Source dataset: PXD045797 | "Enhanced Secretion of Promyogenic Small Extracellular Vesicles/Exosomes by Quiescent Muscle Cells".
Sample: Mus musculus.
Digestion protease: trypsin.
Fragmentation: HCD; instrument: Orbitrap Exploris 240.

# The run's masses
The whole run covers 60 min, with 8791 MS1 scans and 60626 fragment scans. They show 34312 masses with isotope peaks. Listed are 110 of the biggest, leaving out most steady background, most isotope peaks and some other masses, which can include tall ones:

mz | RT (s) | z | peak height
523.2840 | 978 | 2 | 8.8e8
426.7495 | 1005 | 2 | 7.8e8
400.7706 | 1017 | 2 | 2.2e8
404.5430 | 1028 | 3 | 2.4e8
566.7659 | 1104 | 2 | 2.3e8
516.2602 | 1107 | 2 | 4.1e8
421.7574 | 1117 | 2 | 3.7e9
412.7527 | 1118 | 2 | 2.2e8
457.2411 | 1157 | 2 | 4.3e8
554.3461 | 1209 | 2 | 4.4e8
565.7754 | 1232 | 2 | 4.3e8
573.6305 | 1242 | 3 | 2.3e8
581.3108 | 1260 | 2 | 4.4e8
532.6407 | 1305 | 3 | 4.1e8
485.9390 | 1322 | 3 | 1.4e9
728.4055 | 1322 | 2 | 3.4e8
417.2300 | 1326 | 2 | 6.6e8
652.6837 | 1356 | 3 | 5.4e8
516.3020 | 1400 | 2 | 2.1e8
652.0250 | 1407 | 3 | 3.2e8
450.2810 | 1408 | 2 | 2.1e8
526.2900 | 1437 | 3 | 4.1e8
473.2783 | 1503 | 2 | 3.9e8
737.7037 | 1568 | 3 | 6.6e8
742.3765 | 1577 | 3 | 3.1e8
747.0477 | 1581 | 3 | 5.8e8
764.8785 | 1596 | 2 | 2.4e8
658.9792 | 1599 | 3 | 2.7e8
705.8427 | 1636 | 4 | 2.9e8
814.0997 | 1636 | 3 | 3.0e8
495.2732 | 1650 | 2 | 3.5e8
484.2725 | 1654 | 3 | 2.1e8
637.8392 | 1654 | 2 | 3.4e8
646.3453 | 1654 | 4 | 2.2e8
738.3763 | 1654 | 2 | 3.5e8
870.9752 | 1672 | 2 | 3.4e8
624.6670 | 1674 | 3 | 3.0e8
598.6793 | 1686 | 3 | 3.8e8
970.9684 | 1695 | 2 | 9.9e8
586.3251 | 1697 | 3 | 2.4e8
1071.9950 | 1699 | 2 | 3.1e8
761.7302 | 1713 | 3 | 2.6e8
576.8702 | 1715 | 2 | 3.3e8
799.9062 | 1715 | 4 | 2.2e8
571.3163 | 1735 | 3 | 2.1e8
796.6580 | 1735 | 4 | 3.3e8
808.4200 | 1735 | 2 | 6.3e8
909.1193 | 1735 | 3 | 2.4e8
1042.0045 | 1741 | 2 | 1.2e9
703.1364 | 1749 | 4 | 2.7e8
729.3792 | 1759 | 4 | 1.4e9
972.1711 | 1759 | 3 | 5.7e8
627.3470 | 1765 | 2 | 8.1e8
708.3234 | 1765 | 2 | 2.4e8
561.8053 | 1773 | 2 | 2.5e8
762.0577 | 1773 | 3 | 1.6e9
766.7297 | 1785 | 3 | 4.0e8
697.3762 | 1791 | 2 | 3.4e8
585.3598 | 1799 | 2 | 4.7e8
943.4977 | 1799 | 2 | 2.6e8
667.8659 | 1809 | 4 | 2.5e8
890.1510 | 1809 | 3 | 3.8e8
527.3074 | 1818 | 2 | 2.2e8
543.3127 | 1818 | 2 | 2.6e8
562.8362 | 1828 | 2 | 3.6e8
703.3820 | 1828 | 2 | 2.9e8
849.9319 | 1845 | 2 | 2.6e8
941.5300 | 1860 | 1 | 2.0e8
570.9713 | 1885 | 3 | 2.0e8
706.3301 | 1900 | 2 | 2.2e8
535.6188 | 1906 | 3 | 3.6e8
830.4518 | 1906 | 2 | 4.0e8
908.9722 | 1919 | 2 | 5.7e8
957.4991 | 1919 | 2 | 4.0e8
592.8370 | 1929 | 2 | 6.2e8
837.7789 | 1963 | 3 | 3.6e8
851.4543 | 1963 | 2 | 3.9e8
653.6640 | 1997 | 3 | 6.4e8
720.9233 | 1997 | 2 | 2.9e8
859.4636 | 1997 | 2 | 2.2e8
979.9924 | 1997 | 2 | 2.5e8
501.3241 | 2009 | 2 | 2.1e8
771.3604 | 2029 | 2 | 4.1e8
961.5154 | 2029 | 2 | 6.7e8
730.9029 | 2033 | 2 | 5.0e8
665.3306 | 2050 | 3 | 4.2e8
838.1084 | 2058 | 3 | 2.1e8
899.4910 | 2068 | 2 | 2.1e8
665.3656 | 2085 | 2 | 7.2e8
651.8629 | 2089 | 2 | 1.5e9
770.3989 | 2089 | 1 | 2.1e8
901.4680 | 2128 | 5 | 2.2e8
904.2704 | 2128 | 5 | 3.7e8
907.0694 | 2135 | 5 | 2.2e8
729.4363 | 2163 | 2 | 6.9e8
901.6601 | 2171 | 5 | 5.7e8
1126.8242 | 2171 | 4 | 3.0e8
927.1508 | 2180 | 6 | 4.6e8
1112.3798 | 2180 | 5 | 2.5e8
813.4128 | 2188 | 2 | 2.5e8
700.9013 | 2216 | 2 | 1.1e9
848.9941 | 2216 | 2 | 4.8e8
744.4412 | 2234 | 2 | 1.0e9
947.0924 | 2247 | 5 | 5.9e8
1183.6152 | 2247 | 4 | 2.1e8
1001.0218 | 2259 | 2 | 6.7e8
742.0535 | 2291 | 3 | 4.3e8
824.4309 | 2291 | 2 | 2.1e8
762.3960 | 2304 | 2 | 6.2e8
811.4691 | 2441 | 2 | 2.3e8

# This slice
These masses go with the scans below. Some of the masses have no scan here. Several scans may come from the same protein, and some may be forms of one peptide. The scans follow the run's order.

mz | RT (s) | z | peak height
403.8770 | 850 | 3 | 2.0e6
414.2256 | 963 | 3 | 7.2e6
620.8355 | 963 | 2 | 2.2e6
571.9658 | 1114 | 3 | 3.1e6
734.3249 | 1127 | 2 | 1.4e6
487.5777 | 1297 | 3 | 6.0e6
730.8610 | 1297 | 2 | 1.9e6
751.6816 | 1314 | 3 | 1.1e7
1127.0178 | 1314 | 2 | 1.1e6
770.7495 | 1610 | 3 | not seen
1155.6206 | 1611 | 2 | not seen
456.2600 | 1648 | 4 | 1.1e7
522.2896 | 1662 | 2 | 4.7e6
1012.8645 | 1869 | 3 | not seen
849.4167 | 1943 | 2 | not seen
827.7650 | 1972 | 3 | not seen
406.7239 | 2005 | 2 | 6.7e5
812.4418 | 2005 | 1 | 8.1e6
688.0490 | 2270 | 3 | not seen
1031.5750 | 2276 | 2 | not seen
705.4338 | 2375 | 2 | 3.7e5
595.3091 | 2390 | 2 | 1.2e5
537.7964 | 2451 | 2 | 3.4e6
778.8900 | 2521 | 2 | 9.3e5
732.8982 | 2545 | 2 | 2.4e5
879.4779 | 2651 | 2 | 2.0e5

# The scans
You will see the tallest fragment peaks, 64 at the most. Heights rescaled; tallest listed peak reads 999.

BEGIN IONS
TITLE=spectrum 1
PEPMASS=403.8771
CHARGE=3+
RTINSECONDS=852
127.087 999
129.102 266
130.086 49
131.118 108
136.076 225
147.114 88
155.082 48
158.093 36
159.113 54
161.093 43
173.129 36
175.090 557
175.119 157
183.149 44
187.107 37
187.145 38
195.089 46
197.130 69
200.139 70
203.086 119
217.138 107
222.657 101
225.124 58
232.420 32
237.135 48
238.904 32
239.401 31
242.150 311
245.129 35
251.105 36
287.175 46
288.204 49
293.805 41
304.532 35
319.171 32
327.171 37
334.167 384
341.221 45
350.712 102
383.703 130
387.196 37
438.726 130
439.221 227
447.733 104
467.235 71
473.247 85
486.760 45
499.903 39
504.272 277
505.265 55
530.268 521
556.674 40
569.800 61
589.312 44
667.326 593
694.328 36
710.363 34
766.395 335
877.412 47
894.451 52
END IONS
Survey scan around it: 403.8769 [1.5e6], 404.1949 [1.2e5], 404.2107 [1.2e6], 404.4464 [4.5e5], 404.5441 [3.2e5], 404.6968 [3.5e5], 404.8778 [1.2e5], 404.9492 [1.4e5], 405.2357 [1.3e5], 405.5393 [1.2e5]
Peak annotations: 127.087: internal GP-CO | 155.082: internal GP | 158.093: y1-NH3 | 175.090: a2 | 175.119: y1 | 195.089: internal HG | 203.086: b2 | 237.135: internal VH | 242.150: internal LQ | 334.167: y7++ | 341.221: internal LQV | 383.703: y8++ | 438.726: y9-H2O++ | 439.221: y9-NH3++ | 447.733: y9++ | 473.247: y5 | 504.272: y10++ | 530.268: y6 | 667.326: y7 | 766.395: y8 | 894.451: y9
Ranked matches: {"AMLQVHGGSGPR": "99%"}

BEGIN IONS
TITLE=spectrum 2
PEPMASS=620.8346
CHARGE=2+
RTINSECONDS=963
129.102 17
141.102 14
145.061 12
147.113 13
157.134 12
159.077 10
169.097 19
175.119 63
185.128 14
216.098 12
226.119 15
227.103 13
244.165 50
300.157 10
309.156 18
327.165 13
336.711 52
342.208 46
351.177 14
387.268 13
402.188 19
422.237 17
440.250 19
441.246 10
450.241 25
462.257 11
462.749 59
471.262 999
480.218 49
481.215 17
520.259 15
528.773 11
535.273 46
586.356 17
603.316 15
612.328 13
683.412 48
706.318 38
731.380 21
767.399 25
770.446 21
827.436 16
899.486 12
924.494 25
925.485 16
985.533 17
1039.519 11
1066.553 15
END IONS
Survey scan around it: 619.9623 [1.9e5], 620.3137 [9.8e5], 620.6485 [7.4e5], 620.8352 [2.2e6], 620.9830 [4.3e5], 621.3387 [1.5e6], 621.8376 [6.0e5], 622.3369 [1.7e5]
Peak annotations: 157.134: a2 | 175.119: y1 | 185.128: b2 | 300.157: b3 | 336.711: y5++ | 387.268: y3 | 462.257: y8-H2O++ | 462.749: y8-NH3++ | 471.262: y8++ | 520.259: y9-NH3++ | 528.773: y9++ | 612.328: precursor-NH3++ | 827.436: y7-NH3 | 924.494: y8-NH3 | 1039.519: y9-NH3 | 1066.553: b10
Ranked matches: {"LADPGDREVLR": "99%"}
Probable second peptide in the scan: VNHEPEPASGASPGATIPK [z=3] - 147.113: y1 | 244.165: y2 | 351.177: b3 | 480.218: b4 | 586.356: y6 | 683.412: y7 | 706.318: b6 | 985.533: y11

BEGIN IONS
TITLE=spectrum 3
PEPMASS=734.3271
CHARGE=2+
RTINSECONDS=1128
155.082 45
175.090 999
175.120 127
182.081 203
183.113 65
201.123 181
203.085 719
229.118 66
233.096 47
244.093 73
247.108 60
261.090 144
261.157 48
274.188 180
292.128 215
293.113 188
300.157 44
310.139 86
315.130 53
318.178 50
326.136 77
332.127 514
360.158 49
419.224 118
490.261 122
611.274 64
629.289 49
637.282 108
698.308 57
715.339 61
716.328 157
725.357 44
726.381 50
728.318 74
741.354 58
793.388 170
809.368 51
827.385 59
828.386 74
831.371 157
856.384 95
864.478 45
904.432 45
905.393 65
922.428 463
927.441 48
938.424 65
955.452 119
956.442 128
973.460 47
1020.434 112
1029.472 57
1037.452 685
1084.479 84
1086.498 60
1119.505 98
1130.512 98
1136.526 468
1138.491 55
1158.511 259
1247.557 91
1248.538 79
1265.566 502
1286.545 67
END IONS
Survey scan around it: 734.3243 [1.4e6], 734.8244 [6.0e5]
Peak annotations: 175.090: a2 | 182.081: y1 | 201.123: internal EV-CO | 203.085: b2 | 229.118: internal EV | 233.096: internal ME-CO | 261.090: internal ME | 292.128: y2-H2O | 293.113: y2-NH3 | 310.139: y2 | 332.127: b3 | 360.158: internal MEV | 637.282: y5 | 793.388: y6 | 831.371: b7 | 905.393: y7-NH3 | 922.428: y7 | 1020.434: y8-NH3 | 1029.472: b9 | 1037.452: y8 | 1119.505: y9-NH3 | 1130.512: a10 | 1136.526: y9 | 1158.511: b10 | 1247.557: y10-H2O | 1248.538: y10-NH3 | 1265.566: y10
Ranked matches: {"AMEVDERPTEQY": "99%"}

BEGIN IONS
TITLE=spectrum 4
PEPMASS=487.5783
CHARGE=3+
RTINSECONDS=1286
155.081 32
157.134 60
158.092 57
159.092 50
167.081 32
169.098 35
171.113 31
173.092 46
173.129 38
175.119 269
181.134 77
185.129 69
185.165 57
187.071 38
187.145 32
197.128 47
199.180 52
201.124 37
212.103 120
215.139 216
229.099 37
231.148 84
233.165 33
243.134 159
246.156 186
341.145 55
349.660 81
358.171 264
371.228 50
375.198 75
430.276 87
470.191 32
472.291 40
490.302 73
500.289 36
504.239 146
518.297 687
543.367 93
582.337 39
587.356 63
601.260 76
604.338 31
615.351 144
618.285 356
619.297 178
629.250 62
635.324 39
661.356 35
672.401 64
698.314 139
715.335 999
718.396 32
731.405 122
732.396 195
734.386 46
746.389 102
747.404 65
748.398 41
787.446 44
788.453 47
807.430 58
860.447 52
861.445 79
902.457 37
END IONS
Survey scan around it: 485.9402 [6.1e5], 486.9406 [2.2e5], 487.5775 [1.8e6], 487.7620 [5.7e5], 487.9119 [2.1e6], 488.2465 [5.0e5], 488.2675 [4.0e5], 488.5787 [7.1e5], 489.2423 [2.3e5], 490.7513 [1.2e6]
Peak annotations: 158.092: y1-NH3 | 175.119: y1 | 212.103: internal PN | 215.139: internal IE-CO | 229.099: internal PM | 243.134: internal IE | 246.156: y2 | 341.145: internal PNE | 349.660: y6-NH3++ | 358.171: y6++ | 371.228: b3 | 375.198: y3 | 470.191: internal PNEE | 490.302: a4 | 500.289: b4-H2O | 504.239: y4 | 518.297: b4 | 587.356: a5 | 601.260: y5-NH3 | 615.351: b5 | 618.285: y5 | 698.314: y6-NH3 | 715.335: y6 | 718.396: a6 | 746.389: b6
Ranked matches: {"KIEFPMPNEEAR": "99%"}

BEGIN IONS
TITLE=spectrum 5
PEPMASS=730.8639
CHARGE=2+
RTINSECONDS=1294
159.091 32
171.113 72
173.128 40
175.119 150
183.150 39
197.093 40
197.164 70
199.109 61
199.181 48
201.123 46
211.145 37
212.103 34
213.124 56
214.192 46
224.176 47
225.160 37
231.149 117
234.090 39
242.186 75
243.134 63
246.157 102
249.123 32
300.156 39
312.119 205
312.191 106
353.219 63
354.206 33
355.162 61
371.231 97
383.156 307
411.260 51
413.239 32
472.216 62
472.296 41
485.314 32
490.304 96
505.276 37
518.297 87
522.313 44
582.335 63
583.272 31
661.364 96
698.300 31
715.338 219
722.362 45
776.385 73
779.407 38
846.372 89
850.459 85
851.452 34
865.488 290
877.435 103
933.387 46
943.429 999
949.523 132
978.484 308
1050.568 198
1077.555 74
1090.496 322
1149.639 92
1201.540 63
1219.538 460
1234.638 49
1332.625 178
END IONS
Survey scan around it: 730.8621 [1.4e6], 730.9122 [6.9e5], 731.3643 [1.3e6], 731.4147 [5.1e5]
The same neutral mass as scan 4, in a different charge state and at about the same time. The peaks in common include scan 4's b3, b4, y1, y2 and y6.
Peak annotations: 175.119: y1 | 212.103: internal PN | 214.192: a2 | 224.176: b2-H2O | 225.160: b2-NH3 | 242.186: b2 | 243.134: internal IE | 246.157: y2 | 353.219: b3-H2O | 354.206: b3-NH3 | 371.231: b3 | 472.216: y8++ | 490.304: a4 | 518.297: b4 | 698.300: y6-NH3 | 715.338: y6 | 846.372: y7 | 943.429: y8 | 1090.496: y9 | 1201.540: y10-H2O | 1219.538: y10 | 1332.625: y11
Ranked matches: {"KIEFPMPNEEAR": "99%"}

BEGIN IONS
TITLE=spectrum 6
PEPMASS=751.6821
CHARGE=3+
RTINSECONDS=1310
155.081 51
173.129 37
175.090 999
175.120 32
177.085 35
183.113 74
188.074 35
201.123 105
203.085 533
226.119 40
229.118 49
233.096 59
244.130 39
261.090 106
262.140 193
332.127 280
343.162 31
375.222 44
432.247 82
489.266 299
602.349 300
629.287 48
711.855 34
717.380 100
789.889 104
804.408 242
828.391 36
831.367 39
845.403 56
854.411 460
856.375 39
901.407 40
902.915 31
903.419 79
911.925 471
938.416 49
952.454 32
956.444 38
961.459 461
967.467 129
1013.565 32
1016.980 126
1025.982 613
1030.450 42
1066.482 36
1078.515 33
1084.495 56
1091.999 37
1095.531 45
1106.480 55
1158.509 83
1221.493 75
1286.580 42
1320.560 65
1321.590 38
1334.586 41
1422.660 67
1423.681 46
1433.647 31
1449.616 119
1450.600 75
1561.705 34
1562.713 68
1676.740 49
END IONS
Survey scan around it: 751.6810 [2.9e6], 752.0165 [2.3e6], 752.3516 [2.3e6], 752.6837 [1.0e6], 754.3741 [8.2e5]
Against scan 3, the neutral mass is about 785.38 Da heavier. Shared peaks include that scan's b2, b3, b7 and b10. Moved by the same mass: that scan's y1 to 967.467 (y9 here), y2 to 1095.531 (y10 here), y5 to 1422.660 (y13 here).
Peak annotations: 175.090: a2 | 201.123: internal EV-CO | 203.085: b2 | 229.118: internal EV | 233.096: internal ME-CO | 244.130: y2-H2O | 261.090: internal ME | 262.140: y2 | 332.127: b3 | 343.162: internal DIGG | 375.222: y3 | 432.247: y4 | 489.266: y5 | 602.349: y6 | 717.380: y7 | 789.889: y14++ | 804.408: y8 | 831.367: b7 | 845.403: y15-H2O++ | 854.411: y15++ | 902.915: y16-H2O++ | 903.419: y16-NH3++ | 911.925: y16++ | 952.454: y17-H2O++ | 961.459: y17++ | 967.467: y9 | 1016.980: y18-H2O++ | 1025.982: y18++ | 1095.531: y10 | 1158.509: b10 | 1422.660: y13 | 1449.616: b12
Ranked matches: {"AMEVDERPTEQYSDIGGLDK": "99%"}

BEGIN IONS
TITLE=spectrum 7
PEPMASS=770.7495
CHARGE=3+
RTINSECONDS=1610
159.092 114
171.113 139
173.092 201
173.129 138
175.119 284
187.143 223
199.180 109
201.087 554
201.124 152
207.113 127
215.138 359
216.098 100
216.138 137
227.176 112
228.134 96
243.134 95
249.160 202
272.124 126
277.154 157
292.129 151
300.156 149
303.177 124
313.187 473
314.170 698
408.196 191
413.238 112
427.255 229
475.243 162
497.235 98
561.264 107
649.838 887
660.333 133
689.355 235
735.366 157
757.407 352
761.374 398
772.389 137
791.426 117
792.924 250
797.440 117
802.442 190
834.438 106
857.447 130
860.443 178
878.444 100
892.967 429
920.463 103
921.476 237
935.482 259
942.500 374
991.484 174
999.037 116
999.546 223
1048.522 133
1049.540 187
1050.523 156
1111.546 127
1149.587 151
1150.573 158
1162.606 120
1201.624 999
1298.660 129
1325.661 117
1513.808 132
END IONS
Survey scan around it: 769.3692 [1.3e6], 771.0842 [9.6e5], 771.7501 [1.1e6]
Peak annotations: 171.113: internal VA | 173.092: a2 | 173.129: internal VT-CO | 175.119: y1 | 199.180: internal LL-CO | 201.087: b2 | 201.124: internal VT | 215.138: internal EL-CO | 227.176: internal LL | 243.134: internal EL | 272.124: internal AEA | 300.156: internal VAE | 303.177: y2 | 313.187: internal PSK | 314.170: b3 | 413.238: internal LVAE | 427.255: b4 | 561.264: y4 | 660.333: y5 | 757.407: y13++ | 761.374: y6 | 792.924: y14++ | 797.440: b8 | 857.447: y15++ | 860.443: y7 | 892.967: y16++ | 942.500: y17++ | 991.484: y8 | 999.037: y18++ | 999.546: y18++ M+1 | 1201.624: y10 | 1513.808: y13
Ranked matches: {"AELLVAEAPSKPIMVTVEEQR": "99%"}

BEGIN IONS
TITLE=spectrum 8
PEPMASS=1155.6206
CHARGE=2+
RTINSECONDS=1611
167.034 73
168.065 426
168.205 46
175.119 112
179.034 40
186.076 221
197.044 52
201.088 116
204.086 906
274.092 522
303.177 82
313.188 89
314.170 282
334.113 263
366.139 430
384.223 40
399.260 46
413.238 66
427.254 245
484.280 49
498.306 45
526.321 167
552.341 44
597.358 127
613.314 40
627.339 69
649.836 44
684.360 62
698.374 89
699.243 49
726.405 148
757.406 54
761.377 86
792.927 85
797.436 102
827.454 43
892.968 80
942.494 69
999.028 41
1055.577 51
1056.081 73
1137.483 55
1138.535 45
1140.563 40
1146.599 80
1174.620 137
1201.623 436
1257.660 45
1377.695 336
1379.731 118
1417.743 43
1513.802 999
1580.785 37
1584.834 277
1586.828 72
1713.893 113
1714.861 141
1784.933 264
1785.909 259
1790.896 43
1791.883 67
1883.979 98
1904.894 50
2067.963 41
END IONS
The same neutral mass as scan 7, in a different charge state and at about the same time. Shared peaks include scan 7's y6, y10, y13, y13++, y14++, y16++, y17++ and y18++.
Peak annotations: 175.119: y1 | 201.088: b2 | 303.177: y2 | 313.188: internal PSK | 314.170: b3 | 384.223: internal APSK | 399.260: a4 | 413.238: internal LVAE | 427.254: b4 | 526.321: b5 | 597.358: b6 | 726.405: b7 | 757.406: y13++ | 761.377: y6 | 792.927: y14++ | 797.436: b8 | 892.968: y16++ | 942.494: y17++ | 999.028: y18++ | 1055.577: y19++ | 1056.081: y19++ M+1 | 1146.599: precursor-H2O++ | 1201.623: y10 | 1513.802: y13 | 1584.834: y14 | 1713.893: y15 | 1784.933: y16 | 1883.979: y17
Ranked matches: {"AELLVAEAPSKPIMVTVEEQR": "99%"}

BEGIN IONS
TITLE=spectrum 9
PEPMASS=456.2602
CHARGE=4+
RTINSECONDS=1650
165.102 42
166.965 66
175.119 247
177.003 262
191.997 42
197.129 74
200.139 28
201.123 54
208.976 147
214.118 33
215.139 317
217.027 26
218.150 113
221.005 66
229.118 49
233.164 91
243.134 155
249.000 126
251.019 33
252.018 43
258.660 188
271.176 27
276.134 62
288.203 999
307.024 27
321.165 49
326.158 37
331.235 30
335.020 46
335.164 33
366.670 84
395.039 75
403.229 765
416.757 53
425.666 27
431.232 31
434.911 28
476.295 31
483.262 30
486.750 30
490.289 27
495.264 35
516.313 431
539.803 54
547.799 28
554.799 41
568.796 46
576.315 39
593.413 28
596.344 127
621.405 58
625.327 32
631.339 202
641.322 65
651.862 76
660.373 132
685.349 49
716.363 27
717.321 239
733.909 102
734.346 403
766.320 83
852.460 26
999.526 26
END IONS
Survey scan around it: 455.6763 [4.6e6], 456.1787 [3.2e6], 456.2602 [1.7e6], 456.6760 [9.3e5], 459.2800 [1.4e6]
Peak annotations: 200.139: y2-H2O | 201.123: y2-NH3 | 215.139: a2 | 218.150: y2 | 243.134: b2 | 331.235: y3 | 483.262: y8++ | 539.803: y9++ | 596.344: y10++ | 631.339: b5 | 651.862: y11-NH3++ | 660.373: y11++ | 733.909: y12++
Ranked matches: {"IELFQILRPDEHIAK": "99%"}

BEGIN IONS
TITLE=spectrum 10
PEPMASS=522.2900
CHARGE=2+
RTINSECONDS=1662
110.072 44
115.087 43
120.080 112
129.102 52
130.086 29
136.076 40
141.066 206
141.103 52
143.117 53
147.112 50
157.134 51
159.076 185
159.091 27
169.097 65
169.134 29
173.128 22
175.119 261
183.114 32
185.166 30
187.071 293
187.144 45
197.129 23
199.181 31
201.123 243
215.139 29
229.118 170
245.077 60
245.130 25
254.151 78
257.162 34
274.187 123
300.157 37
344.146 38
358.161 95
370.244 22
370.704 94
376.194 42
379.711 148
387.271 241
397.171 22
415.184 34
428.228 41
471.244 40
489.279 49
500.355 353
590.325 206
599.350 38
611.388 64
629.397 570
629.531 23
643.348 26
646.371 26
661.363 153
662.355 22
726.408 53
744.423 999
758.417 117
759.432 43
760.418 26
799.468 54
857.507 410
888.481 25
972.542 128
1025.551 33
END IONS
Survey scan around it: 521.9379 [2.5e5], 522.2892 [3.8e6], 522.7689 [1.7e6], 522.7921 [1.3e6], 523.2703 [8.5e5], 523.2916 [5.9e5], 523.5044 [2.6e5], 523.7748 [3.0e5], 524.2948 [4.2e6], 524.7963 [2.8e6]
Peak annotations: 159.076: a2 | 175.119: y1 | 187.071: b2 | 201.123: internal DL-CO | 229.118: internal DL | 245.077: internal DE | 257.162: y2-NH3 | 274.187: y2 | 300.157: b3 | 344.146: internal DLD | 358.161: internal LDE | 370.244: y3-NH3 | 387.271: y3 | 397.171: b4-H2O | 415.184: b4 | 471.244: internal LDEL | 500.355: y4 | 611.388: y5-H2O | 629.397: y5 | 726.408: y6-H2O | 744.423: y6 | 857.507: y7 | 972.542: y8
Ranked matches: {"ADLDELLVR": "99%"}

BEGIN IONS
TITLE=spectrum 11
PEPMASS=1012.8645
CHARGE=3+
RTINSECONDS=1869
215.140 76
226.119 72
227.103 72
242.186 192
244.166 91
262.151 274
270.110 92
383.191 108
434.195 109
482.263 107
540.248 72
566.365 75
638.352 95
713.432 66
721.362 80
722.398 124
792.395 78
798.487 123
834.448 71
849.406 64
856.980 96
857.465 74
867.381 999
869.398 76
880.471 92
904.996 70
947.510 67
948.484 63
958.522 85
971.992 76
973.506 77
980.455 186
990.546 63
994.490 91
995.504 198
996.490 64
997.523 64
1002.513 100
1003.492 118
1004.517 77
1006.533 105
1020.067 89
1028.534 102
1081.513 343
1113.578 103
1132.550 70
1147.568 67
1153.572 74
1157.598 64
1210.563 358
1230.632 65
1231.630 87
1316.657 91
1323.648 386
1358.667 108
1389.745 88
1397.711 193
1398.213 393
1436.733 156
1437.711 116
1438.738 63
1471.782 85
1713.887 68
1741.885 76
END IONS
Peak annotations: 215.140: internal TL | 242.186: b2 | 262.151: y2 | 270.110: internal PGD | 383.191: internal PGDL | 434.195: y7++ | 482.263: internal PGDLV | 540.248: y4 | 856.980: b16++ | 867.381: y7 | 904.996: b17-NH3++ | 980.455: y8 | 1006.533: precursor-H2O+++ | 1020.067: b19-NH3++ | 1081.513: y9 | 1210.563: y10 | 1323.648: y11 | 1397.711: y25++ | 1398.213: y25++ M+1 | 1436.733: y12
Ranked matches: {"LKPGDLVGVNKDSYLILETLPTEYDSR selected as M+1": "50%", "LKPGDLVGVN(+0.98)KDSYLILETLPTEYDSR": "30%"}

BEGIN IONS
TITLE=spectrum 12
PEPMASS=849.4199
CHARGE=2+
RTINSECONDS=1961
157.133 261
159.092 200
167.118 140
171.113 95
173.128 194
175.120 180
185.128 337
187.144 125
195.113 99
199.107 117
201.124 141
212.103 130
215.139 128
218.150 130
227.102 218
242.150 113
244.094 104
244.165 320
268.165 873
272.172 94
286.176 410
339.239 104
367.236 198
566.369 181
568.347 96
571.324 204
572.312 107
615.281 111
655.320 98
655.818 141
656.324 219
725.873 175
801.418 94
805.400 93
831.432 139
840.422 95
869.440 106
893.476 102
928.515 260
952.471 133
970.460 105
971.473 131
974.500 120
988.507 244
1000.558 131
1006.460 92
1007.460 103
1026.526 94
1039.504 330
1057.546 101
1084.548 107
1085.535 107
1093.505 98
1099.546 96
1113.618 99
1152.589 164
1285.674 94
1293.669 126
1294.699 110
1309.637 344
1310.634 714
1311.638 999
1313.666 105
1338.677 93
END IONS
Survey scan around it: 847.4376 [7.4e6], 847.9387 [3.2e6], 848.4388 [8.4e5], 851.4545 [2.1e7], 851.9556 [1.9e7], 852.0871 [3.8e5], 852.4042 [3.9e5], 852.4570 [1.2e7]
Peak annotations: 159.092: Imm-W | 175.120: y1 | 212.103: b3-H2O | 805.400: y7 | 952.471: y8 | 1007.460: b9 | 1039.504: y9 | 1152.589: y10 | 1338.677: y11
Ranked matches: {"GTAEWLSFDVTDTVR selected as M+1": "85%"}

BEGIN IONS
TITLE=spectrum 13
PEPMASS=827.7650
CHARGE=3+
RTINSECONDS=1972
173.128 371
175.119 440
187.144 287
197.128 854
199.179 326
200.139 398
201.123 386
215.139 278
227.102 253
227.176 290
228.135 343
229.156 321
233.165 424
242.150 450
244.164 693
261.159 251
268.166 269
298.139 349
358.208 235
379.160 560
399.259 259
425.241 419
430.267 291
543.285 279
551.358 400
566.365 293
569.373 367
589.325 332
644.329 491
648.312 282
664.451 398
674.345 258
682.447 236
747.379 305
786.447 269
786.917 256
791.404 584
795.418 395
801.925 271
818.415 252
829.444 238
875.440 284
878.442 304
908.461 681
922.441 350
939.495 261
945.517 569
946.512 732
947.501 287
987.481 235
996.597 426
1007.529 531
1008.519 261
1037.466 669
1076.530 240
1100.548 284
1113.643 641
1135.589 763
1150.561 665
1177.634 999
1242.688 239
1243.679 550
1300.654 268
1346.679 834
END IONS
Peak annotations: 233.165: a2 | 244.164: y2 | 261.159: b2 | 358.208: b3 | 425.241: internal PVLD | 543.285: y5 | 644.329: y6 | 648.312: internal PHEVAN | 791.404: y7 | 908.461: b8 | 922.441: y8 | 1007.529: b9 | 1037.466: y9 | 1135.589: b10 | 1150.561: y10 | 1346.679: y12
Ranked matches: {"LFPHEVANVQPVLDMFTGQNPK": "90%"}

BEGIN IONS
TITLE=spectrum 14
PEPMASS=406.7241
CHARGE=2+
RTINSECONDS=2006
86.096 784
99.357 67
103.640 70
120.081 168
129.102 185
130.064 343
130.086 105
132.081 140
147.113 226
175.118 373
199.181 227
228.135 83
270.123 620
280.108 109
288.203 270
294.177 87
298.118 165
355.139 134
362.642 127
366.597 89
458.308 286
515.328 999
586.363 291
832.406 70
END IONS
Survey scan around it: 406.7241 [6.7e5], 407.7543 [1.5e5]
Peak annotations: 86.096: Imm-L/I | 175.118: y1 | 228.135: internal GGL | 270.123: a2 | 280.108: b2-H2O | 288.203: y2 | 298.118: b2 | 355.139: b3 | 458.308: y4 | 515.328: y5
Ranked matches: {"(-17.03)-QWGGLLR": "98%"}

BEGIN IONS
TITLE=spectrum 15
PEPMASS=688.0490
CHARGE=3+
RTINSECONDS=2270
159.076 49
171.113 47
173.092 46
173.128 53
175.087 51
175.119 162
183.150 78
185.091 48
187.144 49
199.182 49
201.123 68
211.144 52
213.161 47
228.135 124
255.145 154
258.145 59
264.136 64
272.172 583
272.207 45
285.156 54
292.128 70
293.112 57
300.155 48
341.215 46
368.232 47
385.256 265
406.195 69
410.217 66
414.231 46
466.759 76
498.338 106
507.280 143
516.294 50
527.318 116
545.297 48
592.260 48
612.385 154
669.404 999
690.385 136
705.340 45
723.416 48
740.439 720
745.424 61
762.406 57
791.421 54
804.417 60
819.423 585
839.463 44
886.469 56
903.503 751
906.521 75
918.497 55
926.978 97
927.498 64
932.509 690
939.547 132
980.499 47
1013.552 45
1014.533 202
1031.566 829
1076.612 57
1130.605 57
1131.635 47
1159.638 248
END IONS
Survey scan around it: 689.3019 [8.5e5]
Peak annotations: 171.113: internal VA | 175.119: y1 | 211.144: b2-NH3 | 213.161: internal LV | 228.135: internal VQ | 255.145: y2-NH3 | 264.136: internal QY-CO | 272.172: y2 | 285.156: internal GNI | 292.128: internal QY | 293.112: internal YE | 300.155: internal ADL | 368.232: y3-NH3 | 385.256: y3 | 406.195: internal LYE | 410.217: b7++ | 414.231: b4 | 466.759: b8++ | 498.338: y4 | 507.280: b9-H2O++ | 516.294: b9++ | 527.318: b5 | 612.385: y5 | 669.404: y6 | 690.385: b6 | 723.416: y7-NH3 | 740.439: y7 | 819.423: b7 | 886.469: y8-NH3 | 903.503: y8 | 932.509: b8 | 1013.552: b9-H2O | 1031.566: b9 | 1131.635: a10 | 1159.638: b10
Ranked matches: {"KVADLYELVQYAGNIIPR": "99%"}

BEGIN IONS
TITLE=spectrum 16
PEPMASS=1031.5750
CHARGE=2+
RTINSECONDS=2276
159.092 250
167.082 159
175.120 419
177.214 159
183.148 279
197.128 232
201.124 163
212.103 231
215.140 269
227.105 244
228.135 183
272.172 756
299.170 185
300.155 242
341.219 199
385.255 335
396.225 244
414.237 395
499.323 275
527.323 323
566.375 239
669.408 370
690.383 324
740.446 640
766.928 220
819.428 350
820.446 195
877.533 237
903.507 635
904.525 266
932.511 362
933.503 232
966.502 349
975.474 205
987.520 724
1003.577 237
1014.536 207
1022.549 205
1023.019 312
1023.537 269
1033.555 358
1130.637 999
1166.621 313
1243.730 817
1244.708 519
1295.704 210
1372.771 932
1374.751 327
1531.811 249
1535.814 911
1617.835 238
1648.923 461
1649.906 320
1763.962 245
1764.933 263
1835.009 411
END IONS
The same neutral mass as scan 15, at another charge and at about the same time. Recurring here: scan 15's b7, b8, y1, y2, y3, y6, y7 and y8.
Peak annotations: 175.120: y1 | 228.135: internal VQ | 272.172: y2 | 300.155: internal ADL | 341.219: internal LVQ | 385.255: y3 | 396.225: b4-H2O | 414.237: b4 | 499.323: a5 | 527.323: b5 | 669.408: y6 | 690.383: b6 | 740.446: y7 | 819.428: b7 | 903.507: y8 | 904.525: a8 | 932.511: b8 | 1014.536: b9-NH3 | 1022.549: precursor-H2O++ | 1130.637: y10 | 1243.730: y11 | 1372.771: y12 | 1535.814: y13 | 1648.923: y14 | 1763.962: y15
Ranked matches: {"KVADLYELVQYAGNIIPR": "90%"}

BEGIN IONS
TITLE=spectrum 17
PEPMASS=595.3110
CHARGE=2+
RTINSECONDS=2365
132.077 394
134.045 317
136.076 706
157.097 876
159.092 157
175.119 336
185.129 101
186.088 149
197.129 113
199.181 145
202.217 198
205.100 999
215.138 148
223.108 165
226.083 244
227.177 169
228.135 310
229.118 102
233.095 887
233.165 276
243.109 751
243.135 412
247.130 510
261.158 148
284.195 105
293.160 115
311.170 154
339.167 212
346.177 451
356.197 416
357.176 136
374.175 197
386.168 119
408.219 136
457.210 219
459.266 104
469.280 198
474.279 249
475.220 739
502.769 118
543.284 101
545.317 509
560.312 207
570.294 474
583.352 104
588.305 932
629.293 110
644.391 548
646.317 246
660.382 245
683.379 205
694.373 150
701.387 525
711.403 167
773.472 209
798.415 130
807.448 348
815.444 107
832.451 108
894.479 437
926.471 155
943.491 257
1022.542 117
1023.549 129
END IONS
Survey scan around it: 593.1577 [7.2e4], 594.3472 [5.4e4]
Peak annotations: 134.045: y1 | 205.100: a2 | 229.118: y2-H2O | 233.095: b2 | 247.130: y2 | 346.177: b3 | 357.176: y3-H2O | 374.175: internal MLE | 457.210: b4-H2O | 475.220: b4 | 560.312: a5 | 570.294: b5-H2O | 588.305: b5 | 683.379: b6-H2O | 701.387: b6 | 798.415: b7-NH3 | 815.444: b7 | 926.471: b8-NH3 | 943.491: b8
Ranked matches: {"TMLELLNQLD": "50%", "TMLELINQLD": "50%"}

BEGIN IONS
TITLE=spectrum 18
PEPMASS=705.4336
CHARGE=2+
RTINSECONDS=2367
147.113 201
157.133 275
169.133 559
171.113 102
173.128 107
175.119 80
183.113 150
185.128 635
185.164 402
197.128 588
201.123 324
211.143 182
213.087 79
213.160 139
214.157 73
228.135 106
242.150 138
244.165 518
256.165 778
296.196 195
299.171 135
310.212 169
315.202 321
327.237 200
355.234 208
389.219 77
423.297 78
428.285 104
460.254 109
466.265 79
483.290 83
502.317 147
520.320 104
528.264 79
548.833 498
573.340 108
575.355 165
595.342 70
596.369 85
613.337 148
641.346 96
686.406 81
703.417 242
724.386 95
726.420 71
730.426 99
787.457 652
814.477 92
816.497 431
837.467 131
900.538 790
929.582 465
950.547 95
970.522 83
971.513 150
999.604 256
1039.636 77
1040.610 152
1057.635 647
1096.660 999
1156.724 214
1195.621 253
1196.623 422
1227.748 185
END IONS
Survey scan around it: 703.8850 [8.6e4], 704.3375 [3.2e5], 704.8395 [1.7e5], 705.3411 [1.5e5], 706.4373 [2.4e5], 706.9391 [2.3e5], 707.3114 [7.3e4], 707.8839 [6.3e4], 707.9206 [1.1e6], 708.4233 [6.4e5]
Peak annotations: 147.113: y1 | 173.128: a2 | 183.113: b2-H2O | 201.123: b2 | 296.196: b3-H2O | 310.212: internal LPV | 423.297: internal LPVI | 502.317: y4 | 548.833: y10++ | 595.342: internal PVIGLD | 596.369: y11-H2O++ | 787.457: y7 | 900.538: y8 | 999.604: y9 | 1096.660: y10
Ranked matches: {"ISLPVIGLDELLK": "99%"}

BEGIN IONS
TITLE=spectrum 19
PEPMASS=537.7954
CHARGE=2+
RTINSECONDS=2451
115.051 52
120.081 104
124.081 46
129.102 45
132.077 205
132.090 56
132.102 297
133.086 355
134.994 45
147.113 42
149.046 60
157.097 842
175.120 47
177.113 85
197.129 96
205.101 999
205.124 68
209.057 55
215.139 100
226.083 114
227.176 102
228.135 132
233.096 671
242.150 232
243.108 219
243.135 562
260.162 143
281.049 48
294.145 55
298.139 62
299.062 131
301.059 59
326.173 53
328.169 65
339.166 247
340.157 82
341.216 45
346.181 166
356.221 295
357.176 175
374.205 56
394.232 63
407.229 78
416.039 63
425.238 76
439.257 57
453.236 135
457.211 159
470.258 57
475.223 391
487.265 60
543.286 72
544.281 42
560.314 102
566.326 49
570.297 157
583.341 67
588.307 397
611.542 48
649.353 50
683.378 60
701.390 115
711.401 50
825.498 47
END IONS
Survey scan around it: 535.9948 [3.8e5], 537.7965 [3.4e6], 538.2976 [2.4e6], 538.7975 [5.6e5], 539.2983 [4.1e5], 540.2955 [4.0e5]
Peak annotations: 132.102: y1 | 205.101: a2 | 227.176: internal LL | 228.135: internal LN | 233.096: b2 | 242.150: y2-H2O | 243.108: internal NQ | 243.135: y2-NH3 | 260.162: y2 | 328.169: b3-H2O | 346.181: b3 | 356.221: internal LEL | 357.176: y3-NH3 | 374.205: y3 | 457.211: b4-H2O | 470.258: y4-NH3 | 475.223: b4 | 560.314: a5 | 570.297: b5-H2O | 583.341: y5-NH3 | 588.307: b5 | 683.378: b6-H2O | 701.390: b6 | 711.401: y6-H2O
Ranked matches: {"TMLELLNQL": "50%", "TMLELINQL": "50%"}

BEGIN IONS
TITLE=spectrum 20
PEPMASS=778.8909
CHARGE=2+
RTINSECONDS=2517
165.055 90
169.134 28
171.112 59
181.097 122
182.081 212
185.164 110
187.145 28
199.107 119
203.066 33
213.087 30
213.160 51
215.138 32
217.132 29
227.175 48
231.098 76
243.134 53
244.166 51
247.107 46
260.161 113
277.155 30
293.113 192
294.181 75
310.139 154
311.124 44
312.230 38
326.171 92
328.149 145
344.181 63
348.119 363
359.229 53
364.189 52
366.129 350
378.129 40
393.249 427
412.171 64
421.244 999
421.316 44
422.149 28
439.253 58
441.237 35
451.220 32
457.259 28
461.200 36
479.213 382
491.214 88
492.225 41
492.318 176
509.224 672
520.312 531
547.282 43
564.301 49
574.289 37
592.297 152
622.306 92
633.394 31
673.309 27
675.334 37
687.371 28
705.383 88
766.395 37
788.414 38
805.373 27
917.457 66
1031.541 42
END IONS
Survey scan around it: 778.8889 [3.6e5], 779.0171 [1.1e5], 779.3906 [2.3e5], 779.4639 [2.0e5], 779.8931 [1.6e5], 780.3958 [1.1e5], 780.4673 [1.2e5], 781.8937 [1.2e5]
Peak annotations: 182.081: y1 | 203.066: b2 | 293.113: y2-H2O | 310.139: internal PTE-H2O | 311.124: y2 | 326.171: internal LET-H2O | 328.149: internal PTE | 344.181: internal LET | 348.119: b3-H2O | 364.189: internal SYL | 366.129: b3 | 412.171: y3 | 441.237: internal ETLP | 451.220: a4 | 461.200: b4-H2O | 479.213: b4 | 491.214: y4-H2O | 509.224: y4 | 564.301: a5 | 574.289: b5-H2O | 592.297: b5 | 622.306: y5 | 687.371: b6-H2O | 705.383: b6 | 917.457: b8-H2O
Ranked matches: {"DSYLILETLPTEY": "99%"}

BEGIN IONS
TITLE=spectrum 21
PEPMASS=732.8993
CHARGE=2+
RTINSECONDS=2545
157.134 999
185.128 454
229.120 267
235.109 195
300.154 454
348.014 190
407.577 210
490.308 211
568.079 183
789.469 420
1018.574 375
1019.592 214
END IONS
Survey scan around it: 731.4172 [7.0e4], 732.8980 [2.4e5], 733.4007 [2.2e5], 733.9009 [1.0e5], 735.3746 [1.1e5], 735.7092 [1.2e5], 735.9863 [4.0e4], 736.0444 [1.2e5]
Peak annotations: 157.134: a2 | 185.128: b2 | 229.120: internal LD | 300.154: b3 | 490.308: y4 | 789.469: y6 | 1018.574: y8
Ranked matches: {"ALDFTQWLMVLK": "90%"}

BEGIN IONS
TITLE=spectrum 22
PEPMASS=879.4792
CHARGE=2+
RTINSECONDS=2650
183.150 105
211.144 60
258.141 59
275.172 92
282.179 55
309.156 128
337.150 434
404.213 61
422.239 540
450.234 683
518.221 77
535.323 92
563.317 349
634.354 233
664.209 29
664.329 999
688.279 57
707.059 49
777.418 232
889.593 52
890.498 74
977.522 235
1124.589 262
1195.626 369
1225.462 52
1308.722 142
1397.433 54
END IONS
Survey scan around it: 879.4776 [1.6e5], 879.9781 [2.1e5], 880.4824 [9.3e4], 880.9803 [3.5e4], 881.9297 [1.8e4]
Peak annotations: 183.150: internal PL-CO | 211.144: internal PL | 258.141: y2-NH3 | 275.172: y2 | 282.179: internal APL | 309.156: a4 | 337.150: b4 | 404.213: y3 | 422.239: a5 | 450.234: b5 | 518.221: internal PYEQ | 535.323: a6 | 563.317: b6 | 634.354: b7 | 664.329: y5 | 777.418: y6 | 890.498: y7 | 977.522: y8 | 1124.589: y9 | 1195.626: y10 | 1308.722: y11
Ranked matches: {"(-17.03)-QGAPLIAFSLLPYEQK": "98%"}

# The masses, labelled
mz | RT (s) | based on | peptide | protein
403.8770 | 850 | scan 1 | AMLQVHGGSGPR | Hspg2
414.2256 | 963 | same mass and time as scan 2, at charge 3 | LADPGDREVLR | Plscr3
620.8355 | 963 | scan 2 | LADPGDREVLR | Plscr3
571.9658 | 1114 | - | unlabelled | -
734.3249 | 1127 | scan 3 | AMEVDERPTEQY | Psmc3
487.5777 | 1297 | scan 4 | KIEFPMPNEEAR | Psmc3
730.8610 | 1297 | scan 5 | KIEFPMPNEEAR | Psmc3
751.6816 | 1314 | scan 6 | AMEVDERPTEQYSDIGGLDK | Psmc3
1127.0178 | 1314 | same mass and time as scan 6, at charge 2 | AMEVDERPTEQYSDIGGLDK | Psmc3
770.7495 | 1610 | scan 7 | AELLVAEAPSKPIMVTVEEQR | Hspg2
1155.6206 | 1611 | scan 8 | AELLVAEAPSKPIMVTVEEQR | Hspg2
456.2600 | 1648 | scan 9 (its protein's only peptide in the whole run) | IELFQILRPDEHIAK | Tgfb3 (rests on one peptide)
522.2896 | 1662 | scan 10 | ADLDELLVR | Hspg2
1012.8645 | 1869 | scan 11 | LKPGDLVGVNKDSYLILETLPTEYDSR selected as M+1 (uncertain) | Psmc3, if the peptide is right
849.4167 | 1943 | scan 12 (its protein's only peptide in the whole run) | GTAEWLSFDVTDTVR selected as M+1 | Tgfb3 (rests on one peptide)
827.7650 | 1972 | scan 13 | LFPHEVANVQPVLDMFTGQNPK | Tbcd
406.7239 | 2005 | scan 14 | (-17.03)-QWGGLLR | Plscr3
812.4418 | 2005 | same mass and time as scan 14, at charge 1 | (-17.03)-QWGGLLR | Plscr3
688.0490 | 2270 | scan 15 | KVADLYELVQYAGNIIPR | Vps35
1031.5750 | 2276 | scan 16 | KVADLYELVQYAGNIIPR | Vps35
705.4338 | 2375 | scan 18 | ISLPVIGLDELLK | Atp2a1
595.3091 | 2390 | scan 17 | TMLELLNQLD (I or L uncertain) | Psmc3 (or a close relative)
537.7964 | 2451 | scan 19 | TMLELLNQL (I or L uncertain) | Psmc3 (or a close relative)
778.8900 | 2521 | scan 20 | DSYLILETLPTEY | Psmc3
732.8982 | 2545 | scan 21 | ALDFTQWLMVLK | Atp2a1
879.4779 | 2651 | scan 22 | (-17.03)-QGAPLIAFSLLPYEQK | Tsr1

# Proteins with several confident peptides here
- Scans 1, 7, 8 and 10: 3 peptides of Basement membrane-specific heparan sulfate proteoglycan core protein (Hspg2, Q05793). These scans cover residues 1486-1494, 1758-1778 and 1945-1956 of its 3707 residues.
- Scans 2 and 14: 2 peptides of Phospholipid scramblase 3 (Plscr3, Q9JIZ9). These scans cover residues 142-152 and 240-246 of its 296 residues.
- Scans 3, 4, 5, 6, 17, 19 and 20: 6 peptides of 26S proteasome regulatory subunit 6A (Psmc3, O88685). These scans cover residues 159-171, 177-196, 312-321 and 354-365 of its 442 residues. 2 of the peptides could also come from a close relative. Scan 11 may belong here too.
- Scans 9 and 12: 2 peptides of Transforming growth factor beta-3 proprotein (Tgfb3, P17125). These scans cover residues 166-180 and 193-207 of its 410 residues.
- Scans 18 and 21: 2 peptides of Sarcoplasmic/endoplasmic reticulum calcium ATPase 1 (Atp2a1, Q8R429). These scans cover residues 961-985 of its 994 residues.